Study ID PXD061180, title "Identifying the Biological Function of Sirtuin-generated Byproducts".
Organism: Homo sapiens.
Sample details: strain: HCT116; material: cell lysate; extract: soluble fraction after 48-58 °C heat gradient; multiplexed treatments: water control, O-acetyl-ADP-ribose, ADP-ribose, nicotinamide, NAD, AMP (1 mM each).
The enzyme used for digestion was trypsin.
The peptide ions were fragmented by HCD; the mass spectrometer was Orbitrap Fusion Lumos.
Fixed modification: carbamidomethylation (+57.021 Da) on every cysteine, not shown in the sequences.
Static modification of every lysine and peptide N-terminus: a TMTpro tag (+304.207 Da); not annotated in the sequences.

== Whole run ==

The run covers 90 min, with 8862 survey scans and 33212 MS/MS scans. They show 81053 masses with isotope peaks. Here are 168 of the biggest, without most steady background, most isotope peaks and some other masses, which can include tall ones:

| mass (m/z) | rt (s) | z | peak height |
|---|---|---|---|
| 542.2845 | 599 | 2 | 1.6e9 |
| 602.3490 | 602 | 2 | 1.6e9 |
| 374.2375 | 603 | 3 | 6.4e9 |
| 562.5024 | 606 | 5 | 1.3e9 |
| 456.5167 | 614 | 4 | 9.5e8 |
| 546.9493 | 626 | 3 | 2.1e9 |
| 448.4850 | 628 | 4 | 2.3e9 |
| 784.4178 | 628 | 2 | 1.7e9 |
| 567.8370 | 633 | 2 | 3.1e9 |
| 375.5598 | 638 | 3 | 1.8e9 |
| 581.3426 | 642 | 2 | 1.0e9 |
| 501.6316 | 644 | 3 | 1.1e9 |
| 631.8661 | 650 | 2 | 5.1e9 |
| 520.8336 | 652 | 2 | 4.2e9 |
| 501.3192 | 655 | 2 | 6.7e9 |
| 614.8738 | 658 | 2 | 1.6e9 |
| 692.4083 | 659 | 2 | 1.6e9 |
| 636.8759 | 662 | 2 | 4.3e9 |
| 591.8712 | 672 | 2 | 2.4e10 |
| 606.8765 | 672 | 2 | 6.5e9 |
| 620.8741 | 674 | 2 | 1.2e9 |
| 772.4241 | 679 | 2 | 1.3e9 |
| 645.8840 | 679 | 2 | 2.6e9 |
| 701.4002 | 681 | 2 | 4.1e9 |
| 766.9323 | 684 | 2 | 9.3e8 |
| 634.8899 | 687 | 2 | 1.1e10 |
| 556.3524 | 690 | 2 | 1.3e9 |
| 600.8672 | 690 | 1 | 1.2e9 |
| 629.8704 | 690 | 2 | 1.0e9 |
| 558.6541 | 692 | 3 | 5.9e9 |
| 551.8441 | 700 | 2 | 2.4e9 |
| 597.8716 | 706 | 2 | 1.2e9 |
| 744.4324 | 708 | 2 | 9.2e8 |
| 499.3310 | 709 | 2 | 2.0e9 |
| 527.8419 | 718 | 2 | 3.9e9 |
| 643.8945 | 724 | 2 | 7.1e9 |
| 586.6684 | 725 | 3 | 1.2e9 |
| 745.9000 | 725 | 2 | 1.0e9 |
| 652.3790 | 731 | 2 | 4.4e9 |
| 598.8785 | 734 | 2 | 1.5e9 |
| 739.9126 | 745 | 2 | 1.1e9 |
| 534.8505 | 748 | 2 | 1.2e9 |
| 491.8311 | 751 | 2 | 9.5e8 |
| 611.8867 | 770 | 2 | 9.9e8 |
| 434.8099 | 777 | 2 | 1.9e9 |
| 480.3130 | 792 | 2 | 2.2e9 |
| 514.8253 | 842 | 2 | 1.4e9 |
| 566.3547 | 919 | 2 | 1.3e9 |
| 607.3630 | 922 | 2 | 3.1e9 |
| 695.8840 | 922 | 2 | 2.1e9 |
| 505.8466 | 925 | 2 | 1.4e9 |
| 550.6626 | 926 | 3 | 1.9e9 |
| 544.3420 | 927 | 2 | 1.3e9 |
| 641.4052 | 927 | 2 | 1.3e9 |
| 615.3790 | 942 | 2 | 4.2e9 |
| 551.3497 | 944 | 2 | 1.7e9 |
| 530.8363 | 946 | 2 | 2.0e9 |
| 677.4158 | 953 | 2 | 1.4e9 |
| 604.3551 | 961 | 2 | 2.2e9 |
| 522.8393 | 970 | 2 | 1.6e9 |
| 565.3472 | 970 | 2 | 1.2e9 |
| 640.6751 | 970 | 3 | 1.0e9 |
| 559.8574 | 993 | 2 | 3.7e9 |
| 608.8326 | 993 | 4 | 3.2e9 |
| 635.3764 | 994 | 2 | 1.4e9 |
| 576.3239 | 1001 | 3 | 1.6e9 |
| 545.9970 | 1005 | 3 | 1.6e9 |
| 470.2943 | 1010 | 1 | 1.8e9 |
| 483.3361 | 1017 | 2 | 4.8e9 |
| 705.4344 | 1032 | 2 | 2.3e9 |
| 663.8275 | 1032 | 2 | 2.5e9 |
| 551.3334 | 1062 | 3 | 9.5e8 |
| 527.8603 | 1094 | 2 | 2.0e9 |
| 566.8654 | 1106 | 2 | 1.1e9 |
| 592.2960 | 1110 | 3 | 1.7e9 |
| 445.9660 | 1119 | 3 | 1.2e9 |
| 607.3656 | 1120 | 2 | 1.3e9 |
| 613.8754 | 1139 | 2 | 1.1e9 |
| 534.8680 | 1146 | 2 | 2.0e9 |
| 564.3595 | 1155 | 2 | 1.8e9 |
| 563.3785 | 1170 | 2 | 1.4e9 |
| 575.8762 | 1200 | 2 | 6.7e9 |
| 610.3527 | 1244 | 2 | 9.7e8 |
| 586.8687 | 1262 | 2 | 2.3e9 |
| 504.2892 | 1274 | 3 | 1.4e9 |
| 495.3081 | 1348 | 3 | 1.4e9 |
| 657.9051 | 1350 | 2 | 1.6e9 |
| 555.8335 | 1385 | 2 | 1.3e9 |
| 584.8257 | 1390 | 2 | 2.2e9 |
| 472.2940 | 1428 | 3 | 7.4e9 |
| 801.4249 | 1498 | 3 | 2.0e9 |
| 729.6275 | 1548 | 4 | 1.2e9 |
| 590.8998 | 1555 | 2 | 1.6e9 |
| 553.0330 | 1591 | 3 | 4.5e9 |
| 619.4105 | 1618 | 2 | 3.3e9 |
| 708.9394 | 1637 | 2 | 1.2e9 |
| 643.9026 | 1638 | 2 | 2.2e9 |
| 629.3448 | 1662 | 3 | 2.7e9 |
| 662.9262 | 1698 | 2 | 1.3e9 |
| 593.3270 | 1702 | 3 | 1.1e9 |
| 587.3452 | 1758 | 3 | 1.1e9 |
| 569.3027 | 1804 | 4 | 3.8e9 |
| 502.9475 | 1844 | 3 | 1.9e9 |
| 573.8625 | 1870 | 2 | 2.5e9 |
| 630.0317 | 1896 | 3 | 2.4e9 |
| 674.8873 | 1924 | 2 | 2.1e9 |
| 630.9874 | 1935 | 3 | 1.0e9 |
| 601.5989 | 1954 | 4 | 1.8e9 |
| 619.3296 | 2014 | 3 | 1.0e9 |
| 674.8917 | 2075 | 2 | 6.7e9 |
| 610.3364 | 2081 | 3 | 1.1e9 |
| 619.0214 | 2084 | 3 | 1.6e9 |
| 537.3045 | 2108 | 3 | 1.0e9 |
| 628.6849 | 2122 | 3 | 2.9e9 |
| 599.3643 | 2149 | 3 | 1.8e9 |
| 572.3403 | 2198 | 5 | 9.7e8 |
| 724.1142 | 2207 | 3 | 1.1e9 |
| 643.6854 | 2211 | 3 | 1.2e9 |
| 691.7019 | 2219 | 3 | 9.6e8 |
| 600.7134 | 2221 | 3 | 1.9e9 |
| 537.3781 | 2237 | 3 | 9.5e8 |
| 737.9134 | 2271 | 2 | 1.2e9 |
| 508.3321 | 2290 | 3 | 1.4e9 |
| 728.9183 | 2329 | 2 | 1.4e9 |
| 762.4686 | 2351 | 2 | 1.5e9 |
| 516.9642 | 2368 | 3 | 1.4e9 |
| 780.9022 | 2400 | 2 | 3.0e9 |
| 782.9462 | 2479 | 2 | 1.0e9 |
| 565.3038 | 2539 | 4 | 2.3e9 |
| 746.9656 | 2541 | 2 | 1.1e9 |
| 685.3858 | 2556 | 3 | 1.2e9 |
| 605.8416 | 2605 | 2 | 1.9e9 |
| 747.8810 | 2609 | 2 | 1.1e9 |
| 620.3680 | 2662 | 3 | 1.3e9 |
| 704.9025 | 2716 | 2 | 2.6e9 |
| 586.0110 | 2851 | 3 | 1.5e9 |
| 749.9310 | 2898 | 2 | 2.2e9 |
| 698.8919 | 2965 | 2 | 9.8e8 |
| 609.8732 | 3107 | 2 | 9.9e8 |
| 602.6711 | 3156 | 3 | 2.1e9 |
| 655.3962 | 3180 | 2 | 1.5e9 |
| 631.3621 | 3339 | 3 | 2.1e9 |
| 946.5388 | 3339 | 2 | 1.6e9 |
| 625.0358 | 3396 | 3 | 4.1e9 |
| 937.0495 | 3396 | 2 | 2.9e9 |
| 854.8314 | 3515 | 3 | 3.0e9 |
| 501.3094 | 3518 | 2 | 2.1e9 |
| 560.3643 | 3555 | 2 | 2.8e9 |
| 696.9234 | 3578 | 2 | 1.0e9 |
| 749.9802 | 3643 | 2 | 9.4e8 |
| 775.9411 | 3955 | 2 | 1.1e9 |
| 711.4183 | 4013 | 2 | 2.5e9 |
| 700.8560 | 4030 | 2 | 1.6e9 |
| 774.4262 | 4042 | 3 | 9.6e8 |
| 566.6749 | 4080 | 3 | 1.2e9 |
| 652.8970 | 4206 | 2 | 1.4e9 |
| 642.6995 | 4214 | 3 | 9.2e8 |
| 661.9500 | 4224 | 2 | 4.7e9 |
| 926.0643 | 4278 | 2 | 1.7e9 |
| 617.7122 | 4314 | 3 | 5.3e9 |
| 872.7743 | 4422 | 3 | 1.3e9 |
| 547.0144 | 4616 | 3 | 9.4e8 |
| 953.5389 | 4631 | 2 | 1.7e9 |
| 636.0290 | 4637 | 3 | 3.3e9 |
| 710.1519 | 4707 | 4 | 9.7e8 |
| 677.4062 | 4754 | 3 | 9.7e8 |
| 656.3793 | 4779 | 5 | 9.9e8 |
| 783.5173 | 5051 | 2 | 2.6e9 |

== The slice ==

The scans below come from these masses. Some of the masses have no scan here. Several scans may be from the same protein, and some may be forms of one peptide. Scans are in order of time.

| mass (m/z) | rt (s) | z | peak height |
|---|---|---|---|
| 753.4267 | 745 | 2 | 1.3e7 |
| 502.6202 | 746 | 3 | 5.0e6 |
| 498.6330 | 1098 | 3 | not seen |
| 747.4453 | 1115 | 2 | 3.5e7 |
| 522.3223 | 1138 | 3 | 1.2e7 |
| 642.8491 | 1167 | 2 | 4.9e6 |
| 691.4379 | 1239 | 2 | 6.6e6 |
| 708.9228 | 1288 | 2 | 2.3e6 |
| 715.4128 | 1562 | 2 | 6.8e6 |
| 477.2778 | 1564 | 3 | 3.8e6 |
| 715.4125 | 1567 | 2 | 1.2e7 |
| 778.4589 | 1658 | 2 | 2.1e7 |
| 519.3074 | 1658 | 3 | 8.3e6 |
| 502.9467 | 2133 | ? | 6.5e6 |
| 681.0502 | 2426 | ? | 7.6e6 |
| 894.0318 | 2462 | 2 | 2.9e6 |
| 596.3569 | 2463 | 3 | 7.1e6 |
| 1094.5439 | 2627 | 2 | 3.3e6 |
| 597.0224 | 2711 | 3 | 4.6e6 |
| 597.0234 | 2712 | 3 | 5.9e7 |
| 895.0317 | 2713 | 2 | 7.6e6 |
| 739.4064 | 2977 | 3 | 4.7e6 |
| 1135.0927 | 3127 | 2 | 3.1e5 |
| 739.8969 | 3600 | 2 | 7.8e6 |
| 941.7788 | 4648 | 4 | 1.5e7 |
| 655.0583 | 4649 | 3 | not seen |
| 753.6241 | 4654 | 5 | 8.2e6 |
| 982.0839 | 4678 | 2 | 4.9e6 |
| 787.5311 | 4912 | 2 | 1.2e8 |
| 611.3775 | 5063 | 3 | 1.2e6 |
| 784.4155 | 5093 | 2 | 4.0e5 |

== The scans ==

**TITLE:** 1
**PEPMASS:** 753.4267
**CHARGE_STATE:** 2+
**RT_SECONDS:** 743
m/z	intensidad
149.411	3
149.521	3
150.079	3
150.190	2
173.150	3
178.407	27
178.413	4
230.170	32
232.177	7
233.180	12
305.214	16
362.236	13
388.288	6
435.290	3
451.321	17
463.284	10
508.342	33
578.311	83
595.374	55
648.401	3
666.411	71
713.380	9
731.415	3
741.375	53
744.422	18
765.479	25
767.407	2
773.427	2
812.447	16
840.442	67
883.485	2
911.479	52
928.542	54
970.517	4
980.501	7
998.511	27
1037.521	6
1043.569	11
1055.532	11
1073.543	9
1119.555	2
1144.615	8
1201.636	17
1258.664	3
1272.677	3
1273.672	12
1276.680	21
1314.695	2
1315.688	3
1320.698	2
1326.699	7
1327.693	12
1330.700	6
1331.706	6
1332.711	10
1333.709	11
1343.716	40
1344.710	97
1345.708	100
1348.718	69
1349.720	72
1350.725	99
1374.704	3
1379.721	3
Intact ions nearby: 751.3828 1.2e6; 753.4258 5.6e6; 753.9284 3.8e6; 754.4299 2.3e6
Identified fragments:
578.31	b3
666.41	y4
840.44	b5
595.37	y3
928.54	y6
741.38	b4
911.48	b6
508.34	y2
998.51	b7
765.48	y5
744.42	precursor-H2O++
451.32	y1
305.21	whole tag
812.45	a5
362.24	b1
1043.57	y7
1055.53	b8
463.28	b2
713.38	a4
1144.62	y8
980.50	b7-H2O
1037.52	b8-H2O
970.52	a7
648.40	y4-H2O
435.29	a2
883.49	a6
Peptide matches:
1. GTDYVASGK 0.99
Protein: Protein PRRC2C (PRRC2C, Q9Y520)

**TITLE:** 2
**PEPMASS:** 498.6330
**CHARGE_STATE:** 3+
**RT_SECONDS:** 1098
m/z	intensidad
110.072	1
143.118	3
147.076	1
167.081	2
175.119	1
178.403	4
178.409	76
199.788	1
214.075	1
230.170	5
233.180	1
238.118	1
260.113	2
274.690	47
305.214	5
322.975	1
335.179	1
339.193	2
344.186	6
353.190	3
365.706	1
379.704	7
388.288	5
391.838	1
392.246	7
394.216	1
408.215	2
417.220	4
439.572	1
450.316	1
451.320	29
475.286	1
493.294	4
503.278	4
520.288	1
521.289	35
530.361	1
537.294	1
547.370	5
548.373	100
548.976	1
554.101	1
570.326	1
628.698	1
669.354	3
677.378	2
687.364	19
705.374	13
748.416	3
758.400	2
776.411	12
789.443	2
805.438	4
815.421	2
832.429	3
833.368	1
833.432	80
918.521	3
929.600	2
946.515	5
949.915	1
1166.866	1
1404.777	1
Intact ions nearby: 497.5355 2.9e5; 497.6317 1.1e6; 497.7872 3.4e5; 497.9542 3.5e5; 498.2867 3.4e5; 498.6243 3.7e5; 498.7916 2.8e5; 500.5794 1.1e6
Identified fragments:
548.37	y2
833.43	b6
274.69	y2++
521.29	b2
451.32	y1
687.36	b4-H2O
705.37	b4
776.41	b5
392.25	b1
946.52	b7
305.21	whole tag
493.29	a2
503.28	b2-H2O
805.44	a6
748.42	a5
918.52	a7
815.42	b6-H2O
758.40	b5-H2O
677.38	a4
530.36	y2-H2O
Peptide matches:
1. SEPSAGIPK 0.99
Protein: Protein PRRC2C (PRRC2C, Q9Y520)

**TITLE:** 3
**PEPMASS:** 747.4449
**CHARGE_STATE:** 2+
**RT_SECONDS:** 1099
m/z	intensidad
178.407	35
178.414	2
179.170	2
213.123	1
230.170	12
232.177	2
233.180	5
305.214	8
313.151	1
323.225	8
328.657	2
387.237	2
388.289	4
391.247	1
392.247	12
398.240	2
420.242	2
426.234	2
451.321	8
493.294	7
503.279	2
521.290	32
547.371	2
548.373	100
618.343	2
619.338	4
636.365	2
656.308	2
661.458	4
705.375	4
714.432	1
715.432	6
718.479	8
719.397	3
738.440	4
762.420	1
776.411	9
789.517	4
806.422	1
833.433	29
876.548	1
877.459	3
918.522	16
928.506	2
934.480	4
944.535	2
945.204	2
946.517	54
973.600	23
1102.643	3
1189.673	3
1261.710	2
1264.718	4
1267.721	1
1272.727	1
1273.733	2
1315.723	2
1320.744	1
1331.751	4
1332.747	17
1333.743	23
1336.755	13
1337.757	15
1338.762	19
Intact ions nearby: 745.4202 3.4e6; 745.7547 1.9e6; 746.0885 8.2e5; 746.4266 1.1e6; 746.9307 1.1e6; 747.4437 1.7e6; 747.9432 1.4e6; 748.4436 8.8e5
Same neutral mass as scan 2, at another charge and at about the same time. The peaks in common include scan 2's b1, b2, b4, b5, b6, b7, y1 and y2.
Identified fragments:
548.37	y2
946.52	b7
521.29	b2
833.43	b6
973.60	y7
918.52	a7
392.25	b1
776.41	b5
305.21	whole tag
718.48	y4
451.32	y1
493.29	a2
738.44	precursor-H2O++
789.52	y5
705.38	b4
661.46	y3
1102.64	y8
503.28	b2-H2O
928.51	b7-H2O
426.23	int PSAGI
618.34	b3
876.55	y6
313.15	int PSAG
Peptide matches:
1. SEPSAGIPK 0.99
Protein: Protein PRRC2C (PRRC2C, Q9Y520)

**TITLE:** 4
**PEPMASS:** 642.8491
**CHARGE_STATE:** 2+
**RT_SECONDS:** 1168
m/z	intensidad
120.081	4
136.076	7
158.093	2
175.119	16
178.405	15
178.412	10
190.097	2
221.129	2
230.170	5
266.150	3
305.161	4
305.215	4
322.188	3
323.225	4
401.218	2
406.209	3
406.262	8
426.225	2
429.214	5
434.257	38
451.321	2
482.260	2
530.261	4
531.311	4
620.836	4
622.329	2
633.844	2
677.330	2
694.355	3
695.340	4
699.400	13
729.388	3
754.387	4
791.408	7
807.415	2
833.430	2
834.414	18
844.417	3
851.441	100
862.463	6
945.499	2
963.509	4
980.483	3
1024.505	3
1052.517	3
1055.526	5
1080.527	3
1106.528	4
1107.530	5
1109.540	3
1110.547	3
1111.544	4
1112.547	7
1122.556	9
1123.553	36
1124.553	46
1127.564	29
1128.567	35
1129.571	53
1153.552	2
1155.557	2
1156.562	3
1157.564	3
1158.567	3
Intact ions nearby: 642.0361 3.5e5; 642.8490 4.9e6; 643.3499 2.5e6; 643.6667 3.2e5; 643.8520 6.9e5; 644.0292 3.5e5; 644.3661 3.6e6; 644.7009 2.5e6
Identified fragments:
851.44	y7
434.26	b1
834.41	y7-NH3
175.12	y1
699.40	b4
406.26	a1
136.08	immonium Y
862.46	b5
429.21	int PPAY
531.31	b2
305.22	whole tag
120.08	immonium F
754.39	y6
305.16	y2-NH3
963.51	b6
530.26	int PPAYT
322.19	y2
406.21	y3-NH3
266.15	int PPA
633.84	precursor-H2O++
426.23	y7++
833.43	y7-H2O
158.09	y1-NH3
945.50	b6-H2O
677.33	int PPAYTF
Peptide matches:
1. EPPAYTFR 0.99
Protein: Prolyl 3-hydroxylase 2 (P3H2, Q8IVL5) (or a close relative)

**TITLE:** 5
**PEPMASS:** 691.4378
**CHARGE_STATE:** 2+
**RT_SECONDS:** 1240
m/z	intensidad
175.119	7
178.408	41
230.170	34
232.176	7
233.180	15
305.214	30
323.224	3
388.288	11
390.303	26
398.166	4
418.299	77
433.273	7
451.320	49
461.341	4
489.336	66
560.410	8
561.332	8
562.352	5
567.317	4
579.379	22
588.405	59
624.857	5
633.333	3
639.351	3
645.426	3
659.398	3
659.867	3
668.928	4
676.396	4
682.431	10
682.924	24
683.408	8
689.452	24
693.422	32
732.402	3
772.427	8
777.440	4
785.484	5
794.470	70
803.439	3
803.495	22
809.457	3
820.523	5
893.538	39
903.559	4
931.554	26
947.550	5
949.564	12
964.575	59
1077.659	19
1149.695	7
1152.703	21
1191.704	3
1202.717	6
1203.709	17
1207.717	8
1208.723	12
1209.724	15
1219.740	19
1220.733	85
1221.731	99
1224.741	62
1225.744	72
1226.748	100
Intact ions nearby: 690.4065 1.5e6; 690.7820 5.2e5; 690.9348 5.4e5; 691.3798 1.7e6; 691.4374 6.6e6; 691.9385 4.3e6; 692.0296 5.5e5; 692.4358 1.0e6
Identified fragments:
418.30	b1
794.47	y4
489.34	b2
964.58	y6
588.41	b3
451.32	y1
893.54	y5
693.42	y3
305.21	whole tag
931.55	b6
390.30	a1
689.45	b4
682.92	precursor-NH3++
579.38	y2
803.50	b5
682.43	precursor-H2O++
560.41	a3
562.35	y2-NH3
785.48	b5-H2O
947.55	y6-NH3
903.56	a6
461.34	a2
777.44	y4-NH3
676.40	y3-NH3
Peptide matches:
1. LAVTNQK 0.99
Protein: Transforming acidic coiled-coil-containing protein 2 (TACC2, O95359)

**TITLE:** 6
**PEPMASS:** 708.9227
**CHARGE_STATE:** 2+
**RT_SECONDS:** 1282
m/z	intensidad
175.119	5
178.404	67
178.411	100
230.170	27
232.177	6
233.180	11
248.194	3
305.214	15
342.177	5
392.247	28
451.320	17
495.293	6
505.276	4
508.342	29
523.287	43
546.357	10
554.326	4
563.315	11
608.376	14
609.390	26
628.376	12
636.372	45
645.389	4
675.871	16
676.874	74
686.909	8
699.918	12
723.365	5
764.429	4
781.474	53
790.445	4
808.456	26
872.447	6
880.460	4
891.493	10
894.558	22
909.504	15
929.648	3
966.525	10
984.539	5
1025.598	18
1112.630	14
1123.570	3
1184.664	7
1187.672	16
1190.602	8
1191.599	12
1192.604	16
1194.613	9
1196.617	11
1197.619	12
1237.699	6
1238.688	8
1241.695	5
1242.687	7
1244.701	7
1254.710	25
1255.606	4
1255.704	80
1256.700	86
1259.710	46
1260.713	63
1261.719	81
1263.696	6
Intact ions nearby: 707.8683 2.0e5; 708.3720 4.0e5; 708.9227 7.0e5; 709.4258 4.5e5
Identified fragments:
781.47	y5
636.37	b3
523.29	b2
508.34	y2
392.25	b1
609.39	y3
808.46	b5
894.56	y6
1025.60	y7
451.32	y1
305.21	whole tag
909.50	b6
608.38	a3
699.92	precursor-H2O++
891.49	b6-H2O
966.53	b7
495.29	a2
505.28	b2-H2O
790.45	b5-H2O
Peptide matches:
1. SMIATTGK 0.99
Protein: Protein PRRC2C (PRRC2C, Q9Y520)

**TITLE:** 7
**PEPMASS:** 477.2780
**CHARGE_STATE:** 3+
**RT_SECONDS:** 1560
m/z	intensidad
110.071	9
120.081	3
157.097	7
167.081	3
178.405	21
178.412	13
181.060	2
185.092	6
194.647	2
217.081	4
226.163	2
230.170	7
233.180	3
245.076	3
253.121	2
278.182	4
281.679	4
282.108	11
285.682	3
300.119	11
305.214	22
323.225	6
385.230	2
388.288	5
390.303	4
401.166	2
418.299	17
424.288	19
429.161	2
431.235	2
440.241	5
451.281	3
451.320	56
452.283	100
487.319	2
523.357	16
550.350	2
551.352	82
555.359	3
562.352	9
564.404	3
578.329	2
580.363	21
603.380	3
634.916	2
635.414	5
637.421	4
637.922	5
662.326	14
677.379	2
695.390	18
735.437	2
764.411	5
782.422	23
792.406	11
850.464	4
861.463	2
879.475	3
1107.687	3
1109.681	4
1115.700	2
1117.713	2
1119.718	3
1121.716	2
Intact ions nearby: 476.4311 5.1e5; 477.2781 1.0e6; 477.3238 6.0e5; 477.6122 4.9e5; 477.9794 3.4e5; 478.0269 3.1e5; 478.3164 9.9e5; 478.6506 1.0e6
Identified fragments:
452.28	b1
551.35	b2
451.32	y1
782.42	y4
305.21	whole tag
580.36	y2
424.29	a1
695.39	y3
523.36	a2
282.11	int PSD-H2O
300.12	int PSD
562.35	y2-H2O
157.10	int PS-CO
185.09	int PS
764.41	y4-H2O
440.24	y5++
281.68	y2-H2O++
850.46	b5
217.08	int DE-CO
167.08	int PS-H2O
879.48	y5
120.08	immonium F
245.08	int DE
429.16	int PSDE
735.44	b4
861.46	y5-H2O
226.16	y1++
677.38	y3-H2O
431.24	y5-H2O++
Peptide matches:
1. FVPSDEK 0.99
Protein: Parafibromin (CDC73, Q6P1J9)

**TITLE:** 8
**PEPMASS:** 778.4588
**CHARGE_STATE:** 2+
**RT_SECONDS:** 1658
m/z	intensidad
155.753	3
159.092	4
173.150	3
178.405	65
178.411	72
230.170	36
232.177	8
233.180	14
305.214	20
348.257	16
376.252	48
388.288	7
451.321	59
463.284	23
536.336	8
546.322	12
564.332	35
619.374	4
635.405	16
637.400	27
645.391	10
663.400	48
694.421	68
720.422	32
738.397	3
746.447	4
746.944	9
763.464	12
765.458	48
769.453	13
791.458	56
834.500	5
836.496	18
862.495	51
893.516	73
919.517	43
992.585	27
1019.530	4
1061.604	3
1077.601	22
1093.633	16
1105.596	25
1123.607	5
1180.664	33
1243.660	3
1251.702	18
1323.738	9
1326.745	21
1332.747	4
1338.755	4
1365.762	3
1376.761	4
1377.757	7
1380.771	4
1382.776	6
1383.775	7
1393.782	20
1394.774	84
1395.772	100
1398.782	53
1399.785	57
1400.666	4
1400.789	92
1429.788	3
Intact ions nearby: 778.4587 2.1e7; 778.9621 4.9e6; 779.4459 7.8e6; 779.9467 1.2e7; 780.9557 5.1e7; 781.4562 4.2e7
Identified fragments:
893.52	y6
694.42	y3
451.32	y1
791.46	b6
862.50	b7
376.25	b1
765.46	y4
663.40	b4
919.52	b8
564.33	b3
1180.66	y9
720.42	b5
992.59	y7
637.40	y2
1105.60	b9
463.28	b2
1077.60	a9
305.21	whole tag
836.50	y5
635.41	a4
1093.63	y8
348.26	a1
769.45	precursor-H2O++
546.32	b3-H2O
763.46	a6
645.39	b4-H2O
536.34	a3
834.50	a7
159.09	immonium W
Peptide matches:
1. ASTVGAAGWK 0.99
Protein: Deoxyuridine 5'-triphosphate nucleotidohydrolase, mitochondrial (DUT, P33316)

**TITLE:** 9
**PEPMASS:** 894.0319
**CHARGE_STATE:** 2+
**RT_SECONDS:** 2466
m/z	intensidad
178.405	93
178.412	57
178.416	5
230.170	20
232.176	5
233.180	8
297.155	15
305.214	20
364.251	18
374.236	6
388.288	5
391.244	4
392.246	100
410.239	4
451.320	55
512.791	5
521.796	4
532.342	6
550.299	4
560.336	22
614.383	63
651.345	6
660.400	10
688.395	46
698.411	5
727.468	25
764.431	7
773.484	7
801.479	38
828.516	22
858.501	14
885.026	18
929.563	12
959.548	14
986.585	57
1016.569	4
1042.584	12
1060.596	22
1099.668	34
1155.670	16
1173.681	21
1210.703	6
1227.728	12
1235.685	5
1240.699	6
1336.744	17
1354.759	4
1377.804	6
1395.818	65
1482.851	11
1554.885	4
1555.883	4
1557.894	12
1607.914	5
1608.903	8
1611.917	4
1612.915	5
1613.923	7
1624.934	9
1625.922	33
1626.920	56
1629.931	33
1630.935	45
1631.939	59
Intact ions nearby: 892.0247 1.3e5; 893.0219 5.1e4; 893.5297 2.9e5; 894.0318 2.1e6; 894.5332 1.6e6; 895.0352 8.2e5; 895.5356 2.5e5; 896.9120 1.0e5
Identified fragments:
392.25	b1
1395.82	y10
614.38	y2
986.59	y6
451.32	y1
688.40	b4
801.48	b5
1099.67	y7
727.47	y3
828.52	y4
1060.60	b8
560.34	b3
1173.68	b9
305.21	whole tag
885.03	precursor-H2O++
364.25	a1
1336.74	b10
1155.67	b9-H2O
297.16	int PAQ
959.55	b7
858.50	b6
929.56	y5
1042.58	b8-H2O
1227.73	y8
660.40	a4
773.48	a5
1377.80	y10-H2O
1210.70	y8-NH3
532.34	a3
698.41	y10++
410.24	int PAQL
Peptide matches:
1. SPAQLGTTIYK 0.99
Protein: Succinate--CoA ligase [ADP/GDP-forming] subunit alpha, mitochondrial (SUCLG1, P53597)

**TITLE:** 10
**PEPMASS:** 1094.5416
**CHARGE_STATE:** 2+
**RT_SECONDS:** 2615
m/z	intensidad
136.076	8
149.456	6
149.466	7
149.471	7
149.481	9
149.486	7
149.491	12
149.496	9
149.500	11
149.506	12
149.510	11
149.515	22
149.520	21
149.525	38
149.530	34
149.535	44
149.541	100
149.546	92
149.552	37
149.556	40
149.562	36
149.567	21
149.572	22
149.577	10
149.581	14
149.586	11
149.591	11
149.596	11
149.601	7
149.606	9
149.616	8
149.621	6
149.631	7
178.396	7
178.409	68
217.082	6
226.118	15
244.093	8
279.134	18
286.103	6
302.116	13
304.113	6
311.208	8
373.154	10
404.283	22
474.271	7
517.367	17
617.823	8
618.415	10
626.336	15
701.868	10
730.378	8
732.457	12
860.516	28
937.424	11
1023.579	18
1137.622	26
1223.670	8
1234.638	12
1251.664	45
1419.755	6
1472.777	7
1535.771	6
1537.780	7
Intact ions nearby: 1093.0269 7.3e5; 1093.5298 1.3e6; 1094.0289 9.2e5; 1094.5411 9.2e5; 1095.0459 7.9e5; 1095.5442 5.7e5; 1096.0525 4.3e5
Identified fragments:
1251.66	b8
860.52	b5
1137.62	b7
404.28	b1
1023.58	b6
517.37	b2
732.46	b4
1234.64	b8-NH3
937.42	y9
618.42	b3
136.08	immonium Y
1223.67	a8
244.09	y2-H2O
1419.76	b10
Peptide matches:
1. VITNQYNNPAGLYSSEN 0.99
Protein: PDZ and LIM domain protein 1 (PDLIM1, O00151)

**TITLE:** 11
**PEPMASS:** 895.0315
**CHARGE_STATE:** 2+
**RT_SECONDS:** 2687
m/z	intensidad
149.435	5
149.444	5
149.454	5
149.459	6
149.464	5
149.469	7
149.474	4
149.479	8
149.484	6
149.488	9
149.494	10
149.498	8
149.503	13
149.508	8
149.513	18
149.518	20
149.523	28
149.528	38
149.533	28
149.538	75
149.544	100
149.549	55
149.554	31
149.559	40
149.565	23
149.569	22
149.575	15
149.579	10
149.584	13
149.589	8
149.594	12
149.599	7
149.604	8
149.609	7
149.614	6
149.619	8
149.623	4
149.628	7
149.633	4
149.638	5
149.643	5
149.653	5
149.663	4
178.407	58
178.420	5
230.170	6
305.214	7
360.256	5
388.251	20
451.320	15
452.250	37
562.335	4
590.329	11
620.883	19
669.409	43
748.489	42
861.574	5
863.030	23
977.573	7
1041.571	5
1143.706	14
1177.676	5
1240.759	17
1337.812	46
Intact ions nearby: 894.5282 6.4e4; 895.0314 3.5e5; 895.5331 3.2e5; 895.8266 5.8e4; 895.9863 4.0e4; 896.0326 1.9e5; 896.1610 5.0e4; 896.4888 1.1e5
Identified fragments:
1337.81	y10
669.41	y10++
748.49	y4
452.25	b1
863.03	precursor-CH4SO++
620.88	y9++
1240.76	y9
451.32	y1
1143.71	y8
590.33	int PPPANL
305.21	whole tag
977.57	b7-CH4SO
861.57	y5
1041.57	b7
Peptide matches:
1. M[+15.9949]PPPANLPSLK 0.99
Protein: Protein PRRC2C (PRRC2C, Q9Y520) (or a close relative)

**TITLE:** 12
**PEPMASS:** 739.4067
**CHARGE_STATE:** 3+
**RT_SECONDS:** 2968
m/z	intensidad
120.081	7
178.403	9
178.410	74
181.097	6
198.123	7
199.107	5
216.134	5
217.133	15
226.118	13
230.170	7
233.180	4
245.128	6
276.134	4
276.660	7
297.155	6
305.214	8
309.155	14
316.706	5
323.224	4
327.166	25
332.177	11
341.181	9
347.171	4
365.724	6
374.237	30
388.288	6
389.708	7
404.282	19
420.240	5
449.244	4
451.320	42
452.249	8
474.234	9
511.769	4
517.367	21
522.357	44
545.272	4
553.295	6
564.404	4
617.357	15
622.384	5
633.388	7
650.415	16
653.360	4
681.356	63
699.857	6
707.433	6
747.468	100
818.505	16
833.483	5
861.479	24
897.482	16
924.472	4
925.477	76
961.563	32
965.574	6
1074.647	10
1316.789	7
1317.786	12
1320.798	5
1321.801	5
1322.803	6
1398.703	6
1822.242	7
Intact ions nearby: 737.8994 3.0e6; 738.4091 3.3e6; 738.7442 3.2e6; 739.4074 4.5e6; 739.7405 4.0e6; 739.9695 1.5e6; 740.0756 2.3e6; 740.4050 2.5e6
Identified fragments:
747.47	y4
925.48	b5
681.36	b3
522.36	y2
451.32	y1
374.24	y4++
327.17	int TQP
861.48	b5-CH4SO
650.42	y3
897.48	a5
818.51	y5
617.36	b3-CH4SO
217.13	int PF-CO
309.16	int TQP-H2O
226.12	int QP
474.23	int TQPF
452.25	b1
305.21	whole tag
198.12	int QP-CO
633.39	y3-NH3
120.08	immonium F
181.10	int PT-H2O
365.72	y4-NH3++
553.30	b2
965.57	y6
297.16	int APQ
1398.70	b9
245.13	int PF
199.11	int PT
545.27	int PTQFA
653.36	a3
347.17	int QFA
276.13	int QF
Peptide matches:
1. M[+15.9949]TQPFPTQFAPQAK 0.99
Protein: a variant or close relative of Protein PRRC2C (PRRC2C, Q9Y520)

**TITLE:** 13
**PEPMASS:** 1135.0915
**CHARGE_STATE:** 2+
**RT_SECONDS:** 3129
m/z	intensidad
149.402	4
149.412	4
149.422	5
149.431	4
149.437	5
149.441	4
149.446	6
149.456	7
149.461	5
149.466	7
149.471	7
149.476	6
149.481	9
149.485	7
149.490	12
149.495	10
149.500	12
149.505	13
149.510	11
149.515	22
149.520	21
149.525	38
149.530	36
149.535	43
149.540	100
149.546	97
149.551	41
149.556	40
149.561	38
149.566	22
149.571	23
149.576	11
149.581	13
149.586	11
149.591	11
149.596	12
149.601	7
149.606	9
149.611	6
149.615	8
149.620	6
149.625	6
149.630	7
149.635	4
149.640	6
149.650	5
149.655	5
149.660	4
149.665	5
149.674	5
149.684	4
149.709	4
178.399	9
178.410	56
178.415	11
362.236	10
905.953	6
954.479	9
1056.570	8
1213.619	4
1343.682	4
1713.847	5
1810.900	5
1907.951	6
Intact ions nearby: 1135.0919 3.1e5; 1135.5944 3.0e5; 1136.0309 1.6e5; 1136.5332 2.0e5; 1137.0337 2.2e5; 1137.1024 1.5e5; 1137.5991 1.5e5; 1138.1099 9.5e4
Identified fragments: -
Peptide matches: no confident match

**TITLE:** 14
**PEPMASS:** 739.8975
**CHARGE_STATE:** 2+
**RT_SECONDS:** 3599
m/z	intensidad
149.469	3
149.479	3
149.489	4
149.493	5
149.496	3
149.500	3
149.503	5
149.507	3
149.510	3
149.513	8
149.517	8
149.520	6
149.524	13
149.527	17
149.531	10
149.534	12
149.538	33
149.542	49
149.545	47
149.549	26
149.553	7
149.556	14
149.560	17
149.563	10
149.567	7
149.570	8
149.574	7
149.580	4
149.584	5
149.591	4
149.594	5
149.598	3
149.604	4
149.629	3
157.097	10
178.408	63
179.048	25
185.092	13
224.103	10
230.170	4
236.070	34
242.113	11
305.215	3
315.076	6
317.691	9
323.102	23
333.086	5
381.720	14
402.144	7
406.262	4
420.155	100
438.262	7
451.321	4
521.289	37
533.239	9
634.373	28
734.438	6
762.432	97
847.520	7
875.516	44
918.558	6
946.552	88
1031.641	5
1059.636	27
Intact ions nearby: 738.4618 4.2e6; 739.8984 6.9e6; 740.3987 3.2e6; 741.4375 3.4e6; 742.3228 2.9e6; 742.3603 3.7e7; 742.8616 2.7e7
Identified fragments:
420.16	y4
762.43	b4
946.55	b6
875.52	b5
521.29	b2
236.07	y2
634.37	b3
1059.64	b7
179.05	y1
323.10	y3
185.09	int PS
242.11	int PSG
224.10	int PSG-H2O
157.10	int PS-CO
533.24	y5
402.14	y4-H2O
847.52	a5
734.44	a4
918.56	a6
1031.64	a7
406.26	b1
305.22	whole tag
Peptide matches:
1. TDIQIALPSGC 0.99
Protein: Deoxyuridine 5'-triphosphate nucleotidohydrolase, mitochondrial (DUT, P33316)

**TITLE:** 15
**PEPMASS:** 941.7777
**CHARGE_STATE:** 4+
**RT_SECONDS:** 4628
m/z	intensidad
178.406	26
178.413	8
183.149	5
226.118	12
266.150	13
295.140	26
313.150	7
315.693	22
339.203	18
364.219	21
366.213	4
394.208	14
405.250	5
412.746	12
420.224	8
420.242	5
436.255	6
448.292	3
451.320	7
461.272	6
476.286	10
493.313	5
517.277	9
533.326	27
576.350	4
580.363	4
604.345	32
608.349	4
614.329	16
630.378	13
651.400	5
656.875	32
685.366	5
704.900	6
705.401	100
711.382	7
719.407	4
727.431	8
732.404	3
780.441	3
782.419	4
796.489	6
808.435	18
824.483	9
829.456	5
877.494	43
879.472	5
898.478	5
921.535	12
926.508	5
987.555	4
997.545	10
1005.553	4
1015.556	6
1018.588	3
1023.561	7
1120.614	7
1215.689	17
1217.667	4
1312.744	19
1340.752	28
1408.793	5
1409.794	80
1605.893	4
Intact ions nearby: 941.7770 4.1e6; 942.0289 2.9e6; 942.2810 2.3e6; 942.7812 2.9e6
Identified fragments:
705.40	y10++
1409.79	y10
877.49	y5
604.35	int PPAPIQ
656.88	y9++
1340.75	b10
533.33	b2
295.14	int PQS-H2O
1312.74	y9
339.20	int PIQ
1215.69	y8
614.33	int PPPPPQ
394.21	int QPPA
266.15	int PPA
630.38	b3
226.12	int PQ
921.54	b6
476.29	int PPAPI
824.48	b5
517.28	int PPPPQ
420.22	int PPPQ
727.43	b4
313.15	int PQS
451.32	y1
436.26	int PIQP
796.49	a5
420.24	b1
651.40	y3
405.25	int LPPP
608.35	y8++
1005.55	y6
1605.89	b13
580.36	y2
1018.59	b7
780.44	y4
Peptide matches:
1. DLPPPPPPPQPPAPIQPQSVPPPIQPEAEK 0.99
Protein: Protein PRRC2C (PRRC2C, Q9Y520)

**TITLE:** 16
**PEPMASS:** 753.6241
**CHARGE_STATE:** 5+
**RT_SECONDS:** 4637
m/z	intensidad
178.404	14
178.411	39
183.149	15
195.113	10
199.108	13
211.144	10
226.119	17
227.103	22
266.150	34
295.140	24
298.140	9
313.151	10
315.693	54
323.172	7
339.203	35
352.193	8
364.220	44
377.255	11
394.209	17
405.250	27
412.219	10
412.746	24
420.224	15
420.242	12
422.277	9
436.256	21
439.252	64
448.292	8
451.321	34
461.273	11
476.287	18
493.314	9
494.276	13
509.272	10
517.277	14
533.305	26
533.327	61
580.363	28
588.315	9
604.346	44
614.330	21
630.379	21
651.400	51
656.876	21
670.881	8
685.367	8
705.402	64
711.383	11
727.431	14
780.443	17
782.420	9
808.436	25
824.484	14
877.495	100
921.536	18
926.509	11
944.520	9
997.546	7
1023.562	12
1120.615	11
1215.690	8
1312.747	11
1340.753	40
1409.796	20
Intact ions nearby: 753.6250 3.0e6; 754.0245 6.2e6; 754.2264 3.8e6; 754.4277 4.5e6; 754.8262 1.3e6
Same neutral mass as scan 15, in a different charge state and at about the same time. The peaks in common include scan 15's y3, y4, y5, y8, y9, y9++, y10 and y10++.
Identified fragments:
877.50	y5
439.25	y5++
705.40	y10++
533.33	b2
651.40	y3
604.35	int PPAPIQ
1340.75	b10
339.20	int PIQ
451.32	y1
266.15	int PPA
580.36	y2
405.25	int LPPP
533.31	int PPPIQ
295.14	int PQS-H2O
227.10	int PE
630.38	b3
614.33	int PPPPPQ
656.88	y9++
436.26	int PIQP
1409.80	y10
921.54	b6
476.29	int PPAPI
394.21	int QPPA
780.44	y4
226.12	int PQ
183.15	int LP-CO
420.22	int PPPQ
517.28	int PPPPQ
727.43	b4
824.48	b5
199.11	int PE-CO
494.28	y6-H2O++
420.24	b1
1312.75	y9
211.14	int LP
195.11	int PP
509.27	int PQSVP
412.22	int PQSV
313.15	int PQS
298.14	int PEA
588.32	int PPQPPA
1215.69	y8
323.17	int PPQ
Peptide matches:
1. DLPPPPPPPQPPAPIQPQSVPPPIQPEAEK 0.99
Protein: Protein PRRC2C (PRRC2C, Q9Y520)

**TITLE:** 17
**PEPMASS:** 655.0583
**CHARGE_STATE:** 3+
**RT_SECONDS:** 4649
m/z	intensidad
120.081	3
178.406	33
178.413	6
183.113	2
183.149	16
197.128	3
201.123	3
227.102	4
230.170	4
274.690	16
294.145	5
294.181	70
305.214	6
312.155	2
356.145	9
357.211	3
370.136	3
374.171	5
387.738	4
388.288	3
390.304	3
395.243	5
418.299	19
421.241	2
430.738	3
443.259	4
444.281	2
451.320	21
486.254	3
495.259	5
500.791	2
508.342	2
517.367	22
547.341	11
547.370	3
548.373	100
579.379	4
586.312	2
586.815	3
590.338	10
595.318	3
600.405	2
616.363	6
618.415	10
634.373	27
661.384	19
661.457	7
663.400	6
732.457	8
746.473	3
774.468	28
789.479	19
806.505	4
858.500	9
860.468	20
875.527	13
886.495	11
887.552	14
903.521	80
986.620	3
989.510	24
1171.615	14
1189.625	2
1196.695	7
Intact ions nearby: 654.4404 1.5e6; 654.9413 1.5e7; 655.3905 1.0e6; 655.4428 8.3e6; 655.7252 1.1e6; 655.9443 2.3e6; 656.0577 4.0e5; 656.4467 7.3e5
Identified fragments:
548.37	y2
634.37	b3
989.51	b6
451.32	y1
860.47	b5
418.30	b1
274.69	y2++
1171.62	b8-H2O
547.34	b2
356.15	int PEE
661.46	y3
616.36	b3-H2O
305.21	whole tag
390.30	a1
1189.63	b8
Peptide matches:
1. IESPEEISLLPK 0.99
Protein: 5-formyltetrahydrofolate cyclo-ligase (MTHFS, P49914)

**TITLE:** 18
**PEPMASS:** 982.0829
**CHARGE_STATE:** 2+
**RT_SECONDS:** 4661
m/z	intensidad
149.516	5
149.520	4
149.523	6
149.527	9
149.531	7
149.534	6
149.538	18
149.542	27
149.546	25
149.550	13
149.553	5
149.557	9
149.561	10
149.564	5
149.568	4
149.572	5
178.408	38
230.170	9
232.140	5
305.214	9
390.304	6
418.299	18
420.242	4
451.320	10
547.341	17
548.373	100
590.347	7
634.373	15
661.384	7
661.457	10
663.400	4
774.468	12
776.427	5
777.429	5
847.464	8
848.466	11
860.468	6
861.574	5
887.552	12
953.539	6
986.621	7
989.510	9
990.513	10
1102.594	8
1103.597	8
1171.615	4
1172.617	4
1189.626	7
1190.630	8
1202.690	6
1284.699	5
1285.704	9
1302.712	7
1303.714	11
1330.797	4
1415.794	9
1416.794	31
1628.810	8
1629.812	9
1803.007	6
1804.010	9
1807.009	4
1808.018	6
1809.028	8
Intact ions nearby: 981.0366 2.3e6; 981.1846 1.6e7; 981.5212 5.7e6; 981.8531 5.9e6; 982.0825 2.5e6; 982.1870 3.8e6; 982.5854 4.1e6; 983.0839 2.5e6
The same neutral mass as scan 17, at another charge and at about the same time. Recurring here: that scan's b2, b3, b5, b6, b8, y1, y2 and y3.
Identified fragments:
548.37	y2
418.30	b1
547.34	b2
634.37	b3
1303.71	b9 iso1
661.46	y3
451.32	y1
990.51	b6 iso1
989.51	b6
1415.79	b10
305.21	whole tag
1103.60	b7 iso1
1190.63	b8 iso1
1102.59	b7
1302.71	b9
1189.63	b8
860.47	b5
390.30	a1
1284.70	b9-H2O
861.57	y5
1172.62	b8-H2O iso1
1171.62	b8-H2O
Peptide matches:
1. IESPEEISLLPK 0.99
Protein: 5-formyltetrahydrofolate cyclo-ligase (MTHFS, P49914)

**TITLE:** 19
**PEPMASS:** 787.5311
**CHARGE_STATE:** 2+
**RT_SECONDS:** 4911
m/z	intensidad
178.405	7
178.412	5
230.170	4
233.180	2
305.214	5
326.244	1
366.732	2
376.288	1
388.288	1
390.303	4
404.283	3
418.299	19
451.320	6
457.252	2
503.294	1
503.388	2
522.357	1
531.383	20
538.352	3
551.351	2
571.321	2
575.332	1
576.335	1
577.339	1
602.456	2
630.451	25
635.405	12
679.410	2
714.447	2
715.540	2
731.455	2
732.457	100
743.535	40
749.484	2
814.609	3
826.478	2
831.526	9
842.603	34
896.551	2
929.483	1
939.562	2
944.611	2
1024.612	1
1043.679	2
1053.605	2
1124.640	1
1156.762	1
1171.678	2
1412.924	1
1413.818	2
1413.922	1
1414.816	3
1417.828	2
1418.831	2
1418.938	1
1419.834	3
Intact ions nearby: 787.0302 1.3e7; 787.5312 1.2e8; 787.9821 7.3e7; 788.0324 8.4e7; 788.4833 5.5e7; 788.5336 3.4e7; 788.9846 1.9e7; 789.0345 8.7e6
Identified fragments:
732.46	y4
743.54	b4
842.60	b5
630.45	b3
531.38	b2
418.30	b1
635.41	y3
831.53	y5
451.32	y1
305.21	whole tag
390.30	a1
538.35	y2
814.61	a5
944.61	y6
1043.68	y7
714.45	y4-H2O
503.39	a2
715.54	a4
602.46	a3
366.73	y4++
1156.76	y8
326.24	int IVL
Peptide matches:
1. LIVLVPPSK 0.50
2. LLVLVPPSK 0.50
Protein: Junctional adhesion molecule A (F11R, Q9Y624) (or a close relative)

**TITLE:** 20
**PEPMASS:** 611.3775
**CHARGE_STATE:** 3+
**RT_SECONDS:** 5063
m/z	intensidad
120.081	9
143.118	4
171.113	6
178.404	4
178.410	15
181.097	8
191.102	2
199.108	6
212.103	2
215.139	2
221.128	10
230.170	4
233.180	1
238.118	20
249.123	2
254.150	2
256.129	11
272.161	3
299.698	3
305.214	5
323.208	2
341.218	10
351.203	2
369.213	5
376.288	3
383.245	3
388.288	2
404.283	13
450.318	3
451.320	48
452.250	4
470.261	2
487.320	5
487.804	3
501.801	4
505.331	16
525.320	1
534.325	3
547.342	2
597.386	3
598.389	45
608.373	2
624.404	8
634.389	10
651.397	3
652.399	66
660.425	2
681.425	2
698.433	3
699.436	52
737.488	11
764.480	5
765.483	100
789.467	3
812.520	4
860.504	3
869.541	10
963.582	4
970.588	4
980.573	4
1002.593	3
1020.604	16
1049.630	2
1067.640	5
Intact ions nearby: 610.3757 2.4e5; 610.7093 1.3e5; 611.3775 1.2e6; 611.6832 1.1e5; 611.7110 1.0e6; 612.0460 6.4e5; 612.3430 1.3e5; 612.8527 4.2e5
Identified fragments:
765.48	b4
652.40	b3
699.44	y3
451.32	y1
598.39	y2
238.12	int PTG-H2O
505.33	b2
1020.60	b7
404.28	b1
256.13	int PTG
737.49	a4
341.22	y3-H2O++
634.39	b3-H2O
221.13	int TF-CO
869.54	y5
120.08	immonium F
181.10	int PT-H2O
624.40	a3
171.11	int GI
199.11	int PT
487.32	b2-H2O
1067.64	y7
305.21	whole tag
369.21	int LPTG
812.52	y4
963.58	b6
970.59	y6
143.12	int GI-CO
1002.59	b7-H2O
272.16	int TGI
534.33	y7++
376.29	a1
299.70	y2++
254.15	int TGI-H2O
1049.63	y7-H2O
249.12	int TF
470.26	int PTGIT
215.14	int IT
681.43	y3-H2O
525.32	y7-H2O++
Peptide matches:
1. VTFLPTGITFK 0.99
Protein: Junctional adhesion molecule A (F11R, Q9Y624)

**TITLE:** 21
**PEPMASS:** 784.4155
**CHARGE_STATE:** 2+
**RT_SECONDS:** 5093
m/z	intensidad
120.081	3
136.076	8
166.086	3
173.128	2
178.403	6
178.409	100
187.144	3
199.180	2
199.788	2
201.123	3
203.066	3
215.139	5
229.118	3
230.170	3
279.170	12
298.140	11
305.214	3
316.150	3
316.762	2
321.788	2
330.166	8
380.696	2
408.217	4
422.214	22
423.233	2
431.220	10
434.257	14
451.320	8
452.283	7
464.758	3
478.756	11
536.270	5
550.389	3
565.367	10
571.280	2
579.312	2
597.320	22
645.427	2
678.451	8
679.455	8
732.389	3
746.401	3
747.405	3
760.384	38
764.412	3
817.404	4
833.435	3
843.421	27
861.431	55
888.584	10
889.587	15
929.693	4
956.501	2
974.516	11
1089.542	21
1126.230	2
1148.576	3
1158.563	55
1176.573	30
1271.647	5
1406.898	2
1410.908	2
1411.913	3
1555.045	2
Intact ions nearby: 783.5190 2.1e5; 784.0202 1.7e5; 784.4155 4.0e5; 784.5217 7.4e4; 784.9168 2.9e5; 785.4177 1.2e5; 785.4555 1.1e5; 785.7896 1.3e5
Identified fragments:
861.43	b4
1158.56	b7-H2O
760.38	b3
1176.57	b7
843.42	b4-H2O
597.32	b2
1089.54	b6
434.26	b1
279.17	y2
974.52	b5
298.14	int LDS-H2O
330.17	int TLD
136.08	immonium Y
215.14	int TL
1271.65	b8-H2O
229.12	int LD
305.21	whole tag
732.39	a3
201.12	int SI
203.07	int DS
833.44	a4
316.15	int LDS
166.09	y1
1148.58	a7
187.14	int TL-CO
120.08	immonium F
173.13	int SI-CO
956.50	b5-H2O
579.31	b2-H2O
Peptide matches:
1. EYYTLDSILF 0.99
Protein: Parafibromin (CDC73, Q6P1J9)

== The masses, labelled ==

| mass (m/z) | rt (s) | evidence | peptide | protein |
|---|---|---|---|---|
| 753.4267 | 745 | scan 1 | GTDYVASGK | PRRC2C |
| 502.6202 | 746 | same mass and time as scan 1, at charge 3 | GTDYVASGK | PRRC2C |
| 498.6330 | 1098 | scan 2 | SEPSAGIPK | PRRC2C |
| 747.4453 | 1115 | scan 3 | SEPSAGIPK | PRRC2C |
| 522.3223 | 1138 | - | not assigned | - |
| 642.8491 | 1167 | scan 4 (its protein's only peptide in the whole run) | EPPAYTFR | P3H2 (or a close relative) (rests on one peptide) |
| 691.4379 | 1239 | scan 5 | LAVTNQK | TACC2 |
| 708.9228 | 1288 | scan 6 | SMIATTGK | PRRC2C |
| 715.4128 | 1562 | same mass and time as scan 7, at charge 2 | FVPSDEK | CDC73 |
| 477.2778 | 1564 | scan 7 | FVPSDEK | CDC73 |
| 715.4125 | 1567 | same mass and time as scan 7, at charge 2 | FVPSDEK | CDC73 |
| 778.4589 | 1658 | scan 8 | ASTVGAAGWK | DUT |
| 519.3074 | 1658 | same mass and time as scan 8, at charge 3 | ASTVGAAGWK | DUT |
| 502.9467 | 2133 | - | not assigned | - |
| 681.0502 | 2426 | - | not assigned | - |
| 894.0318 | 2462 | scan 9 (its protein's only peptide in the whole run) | SPAQLGTTIYK | SUCLG1 (rests on one peptide) |
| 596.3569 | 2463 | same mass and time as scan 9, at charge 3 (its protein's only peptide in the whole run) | SPAQLGTTIYK | SUCLG1 (rests on one peptide) |
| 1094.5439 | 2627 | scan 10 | VITNQYNNPAGLYSSEN | PDLIM1 |
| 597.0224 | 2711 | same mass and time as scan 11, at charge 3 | M[+15.9949]PPPANLPSLK | PRRC2C (or a close relative) |
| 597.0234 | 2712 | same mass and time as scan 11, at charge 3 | M[+15.9949]PPPANLPSLK | PRRC2C (or a close relative) |
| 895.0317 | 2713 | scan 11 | M[+15.9949]PPPANLPSLK | PRRC2C (or a close relative) |
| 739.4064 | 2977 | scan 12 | M[+15.9949]TQPFPTQFAPQAK | a variant or close relative of PRRC2C |
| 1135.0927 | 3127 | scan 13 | not assigned | - |
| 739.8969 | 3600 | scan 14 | TDIQIALPSGC | DUT |
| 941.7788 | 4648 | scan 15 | DLPPPPPPPQPPAPIQPQSVPPPIQPEAEK | PRRC2C |
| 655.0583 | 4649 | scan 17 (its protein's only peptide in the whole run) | IESPEEISLLPK | MTHFS (rests on one peptide) |
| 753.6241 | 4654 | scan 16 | DLPPPPPPPQPPAPIQPQSVPPPIQPEAEK | PRRC2C |
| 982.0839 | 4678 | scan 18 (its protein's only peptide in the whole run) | IESPEEISLLPK | MTHFS (rests on one peptide) |
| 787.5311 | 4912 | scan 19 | LIVLVPPSK (I or L uncertain) | F11R (or a close relative) |
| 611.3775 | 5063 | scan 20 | VTFLPTGITFK | F11R |
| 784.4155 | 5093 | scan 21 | EYYTLDSILF | CDC73 |

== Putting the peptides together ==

- Scans 1, 2, 3, 6, 11, 12, 15 and 16: 6 peptides of Protein PRRC2C (PRRC2C, Q9Y520) or of its close relatives.
- Scans 7 and 21: 2 peptides of Parafibromin (CDC73, Q6P1J9). These scans cover residues 53-62 and 386-392 of its 531 residues.
- Scans 8 and 14: 2 peptides of Deoxyuridine 5'-triphosphate nucleotidohydrolase, mitochondrial (DUT, P33316). These scans cover residues 70-79 and 156-166 of its 252 residues.
- Scans 19 and 20: 2 peptides of Junctional adhesion molecule A (F11R, Q9Y624). These scans cover residues 87-97 and 126-134 of its 299 residues. 1 of the peptides could also come from a close relative.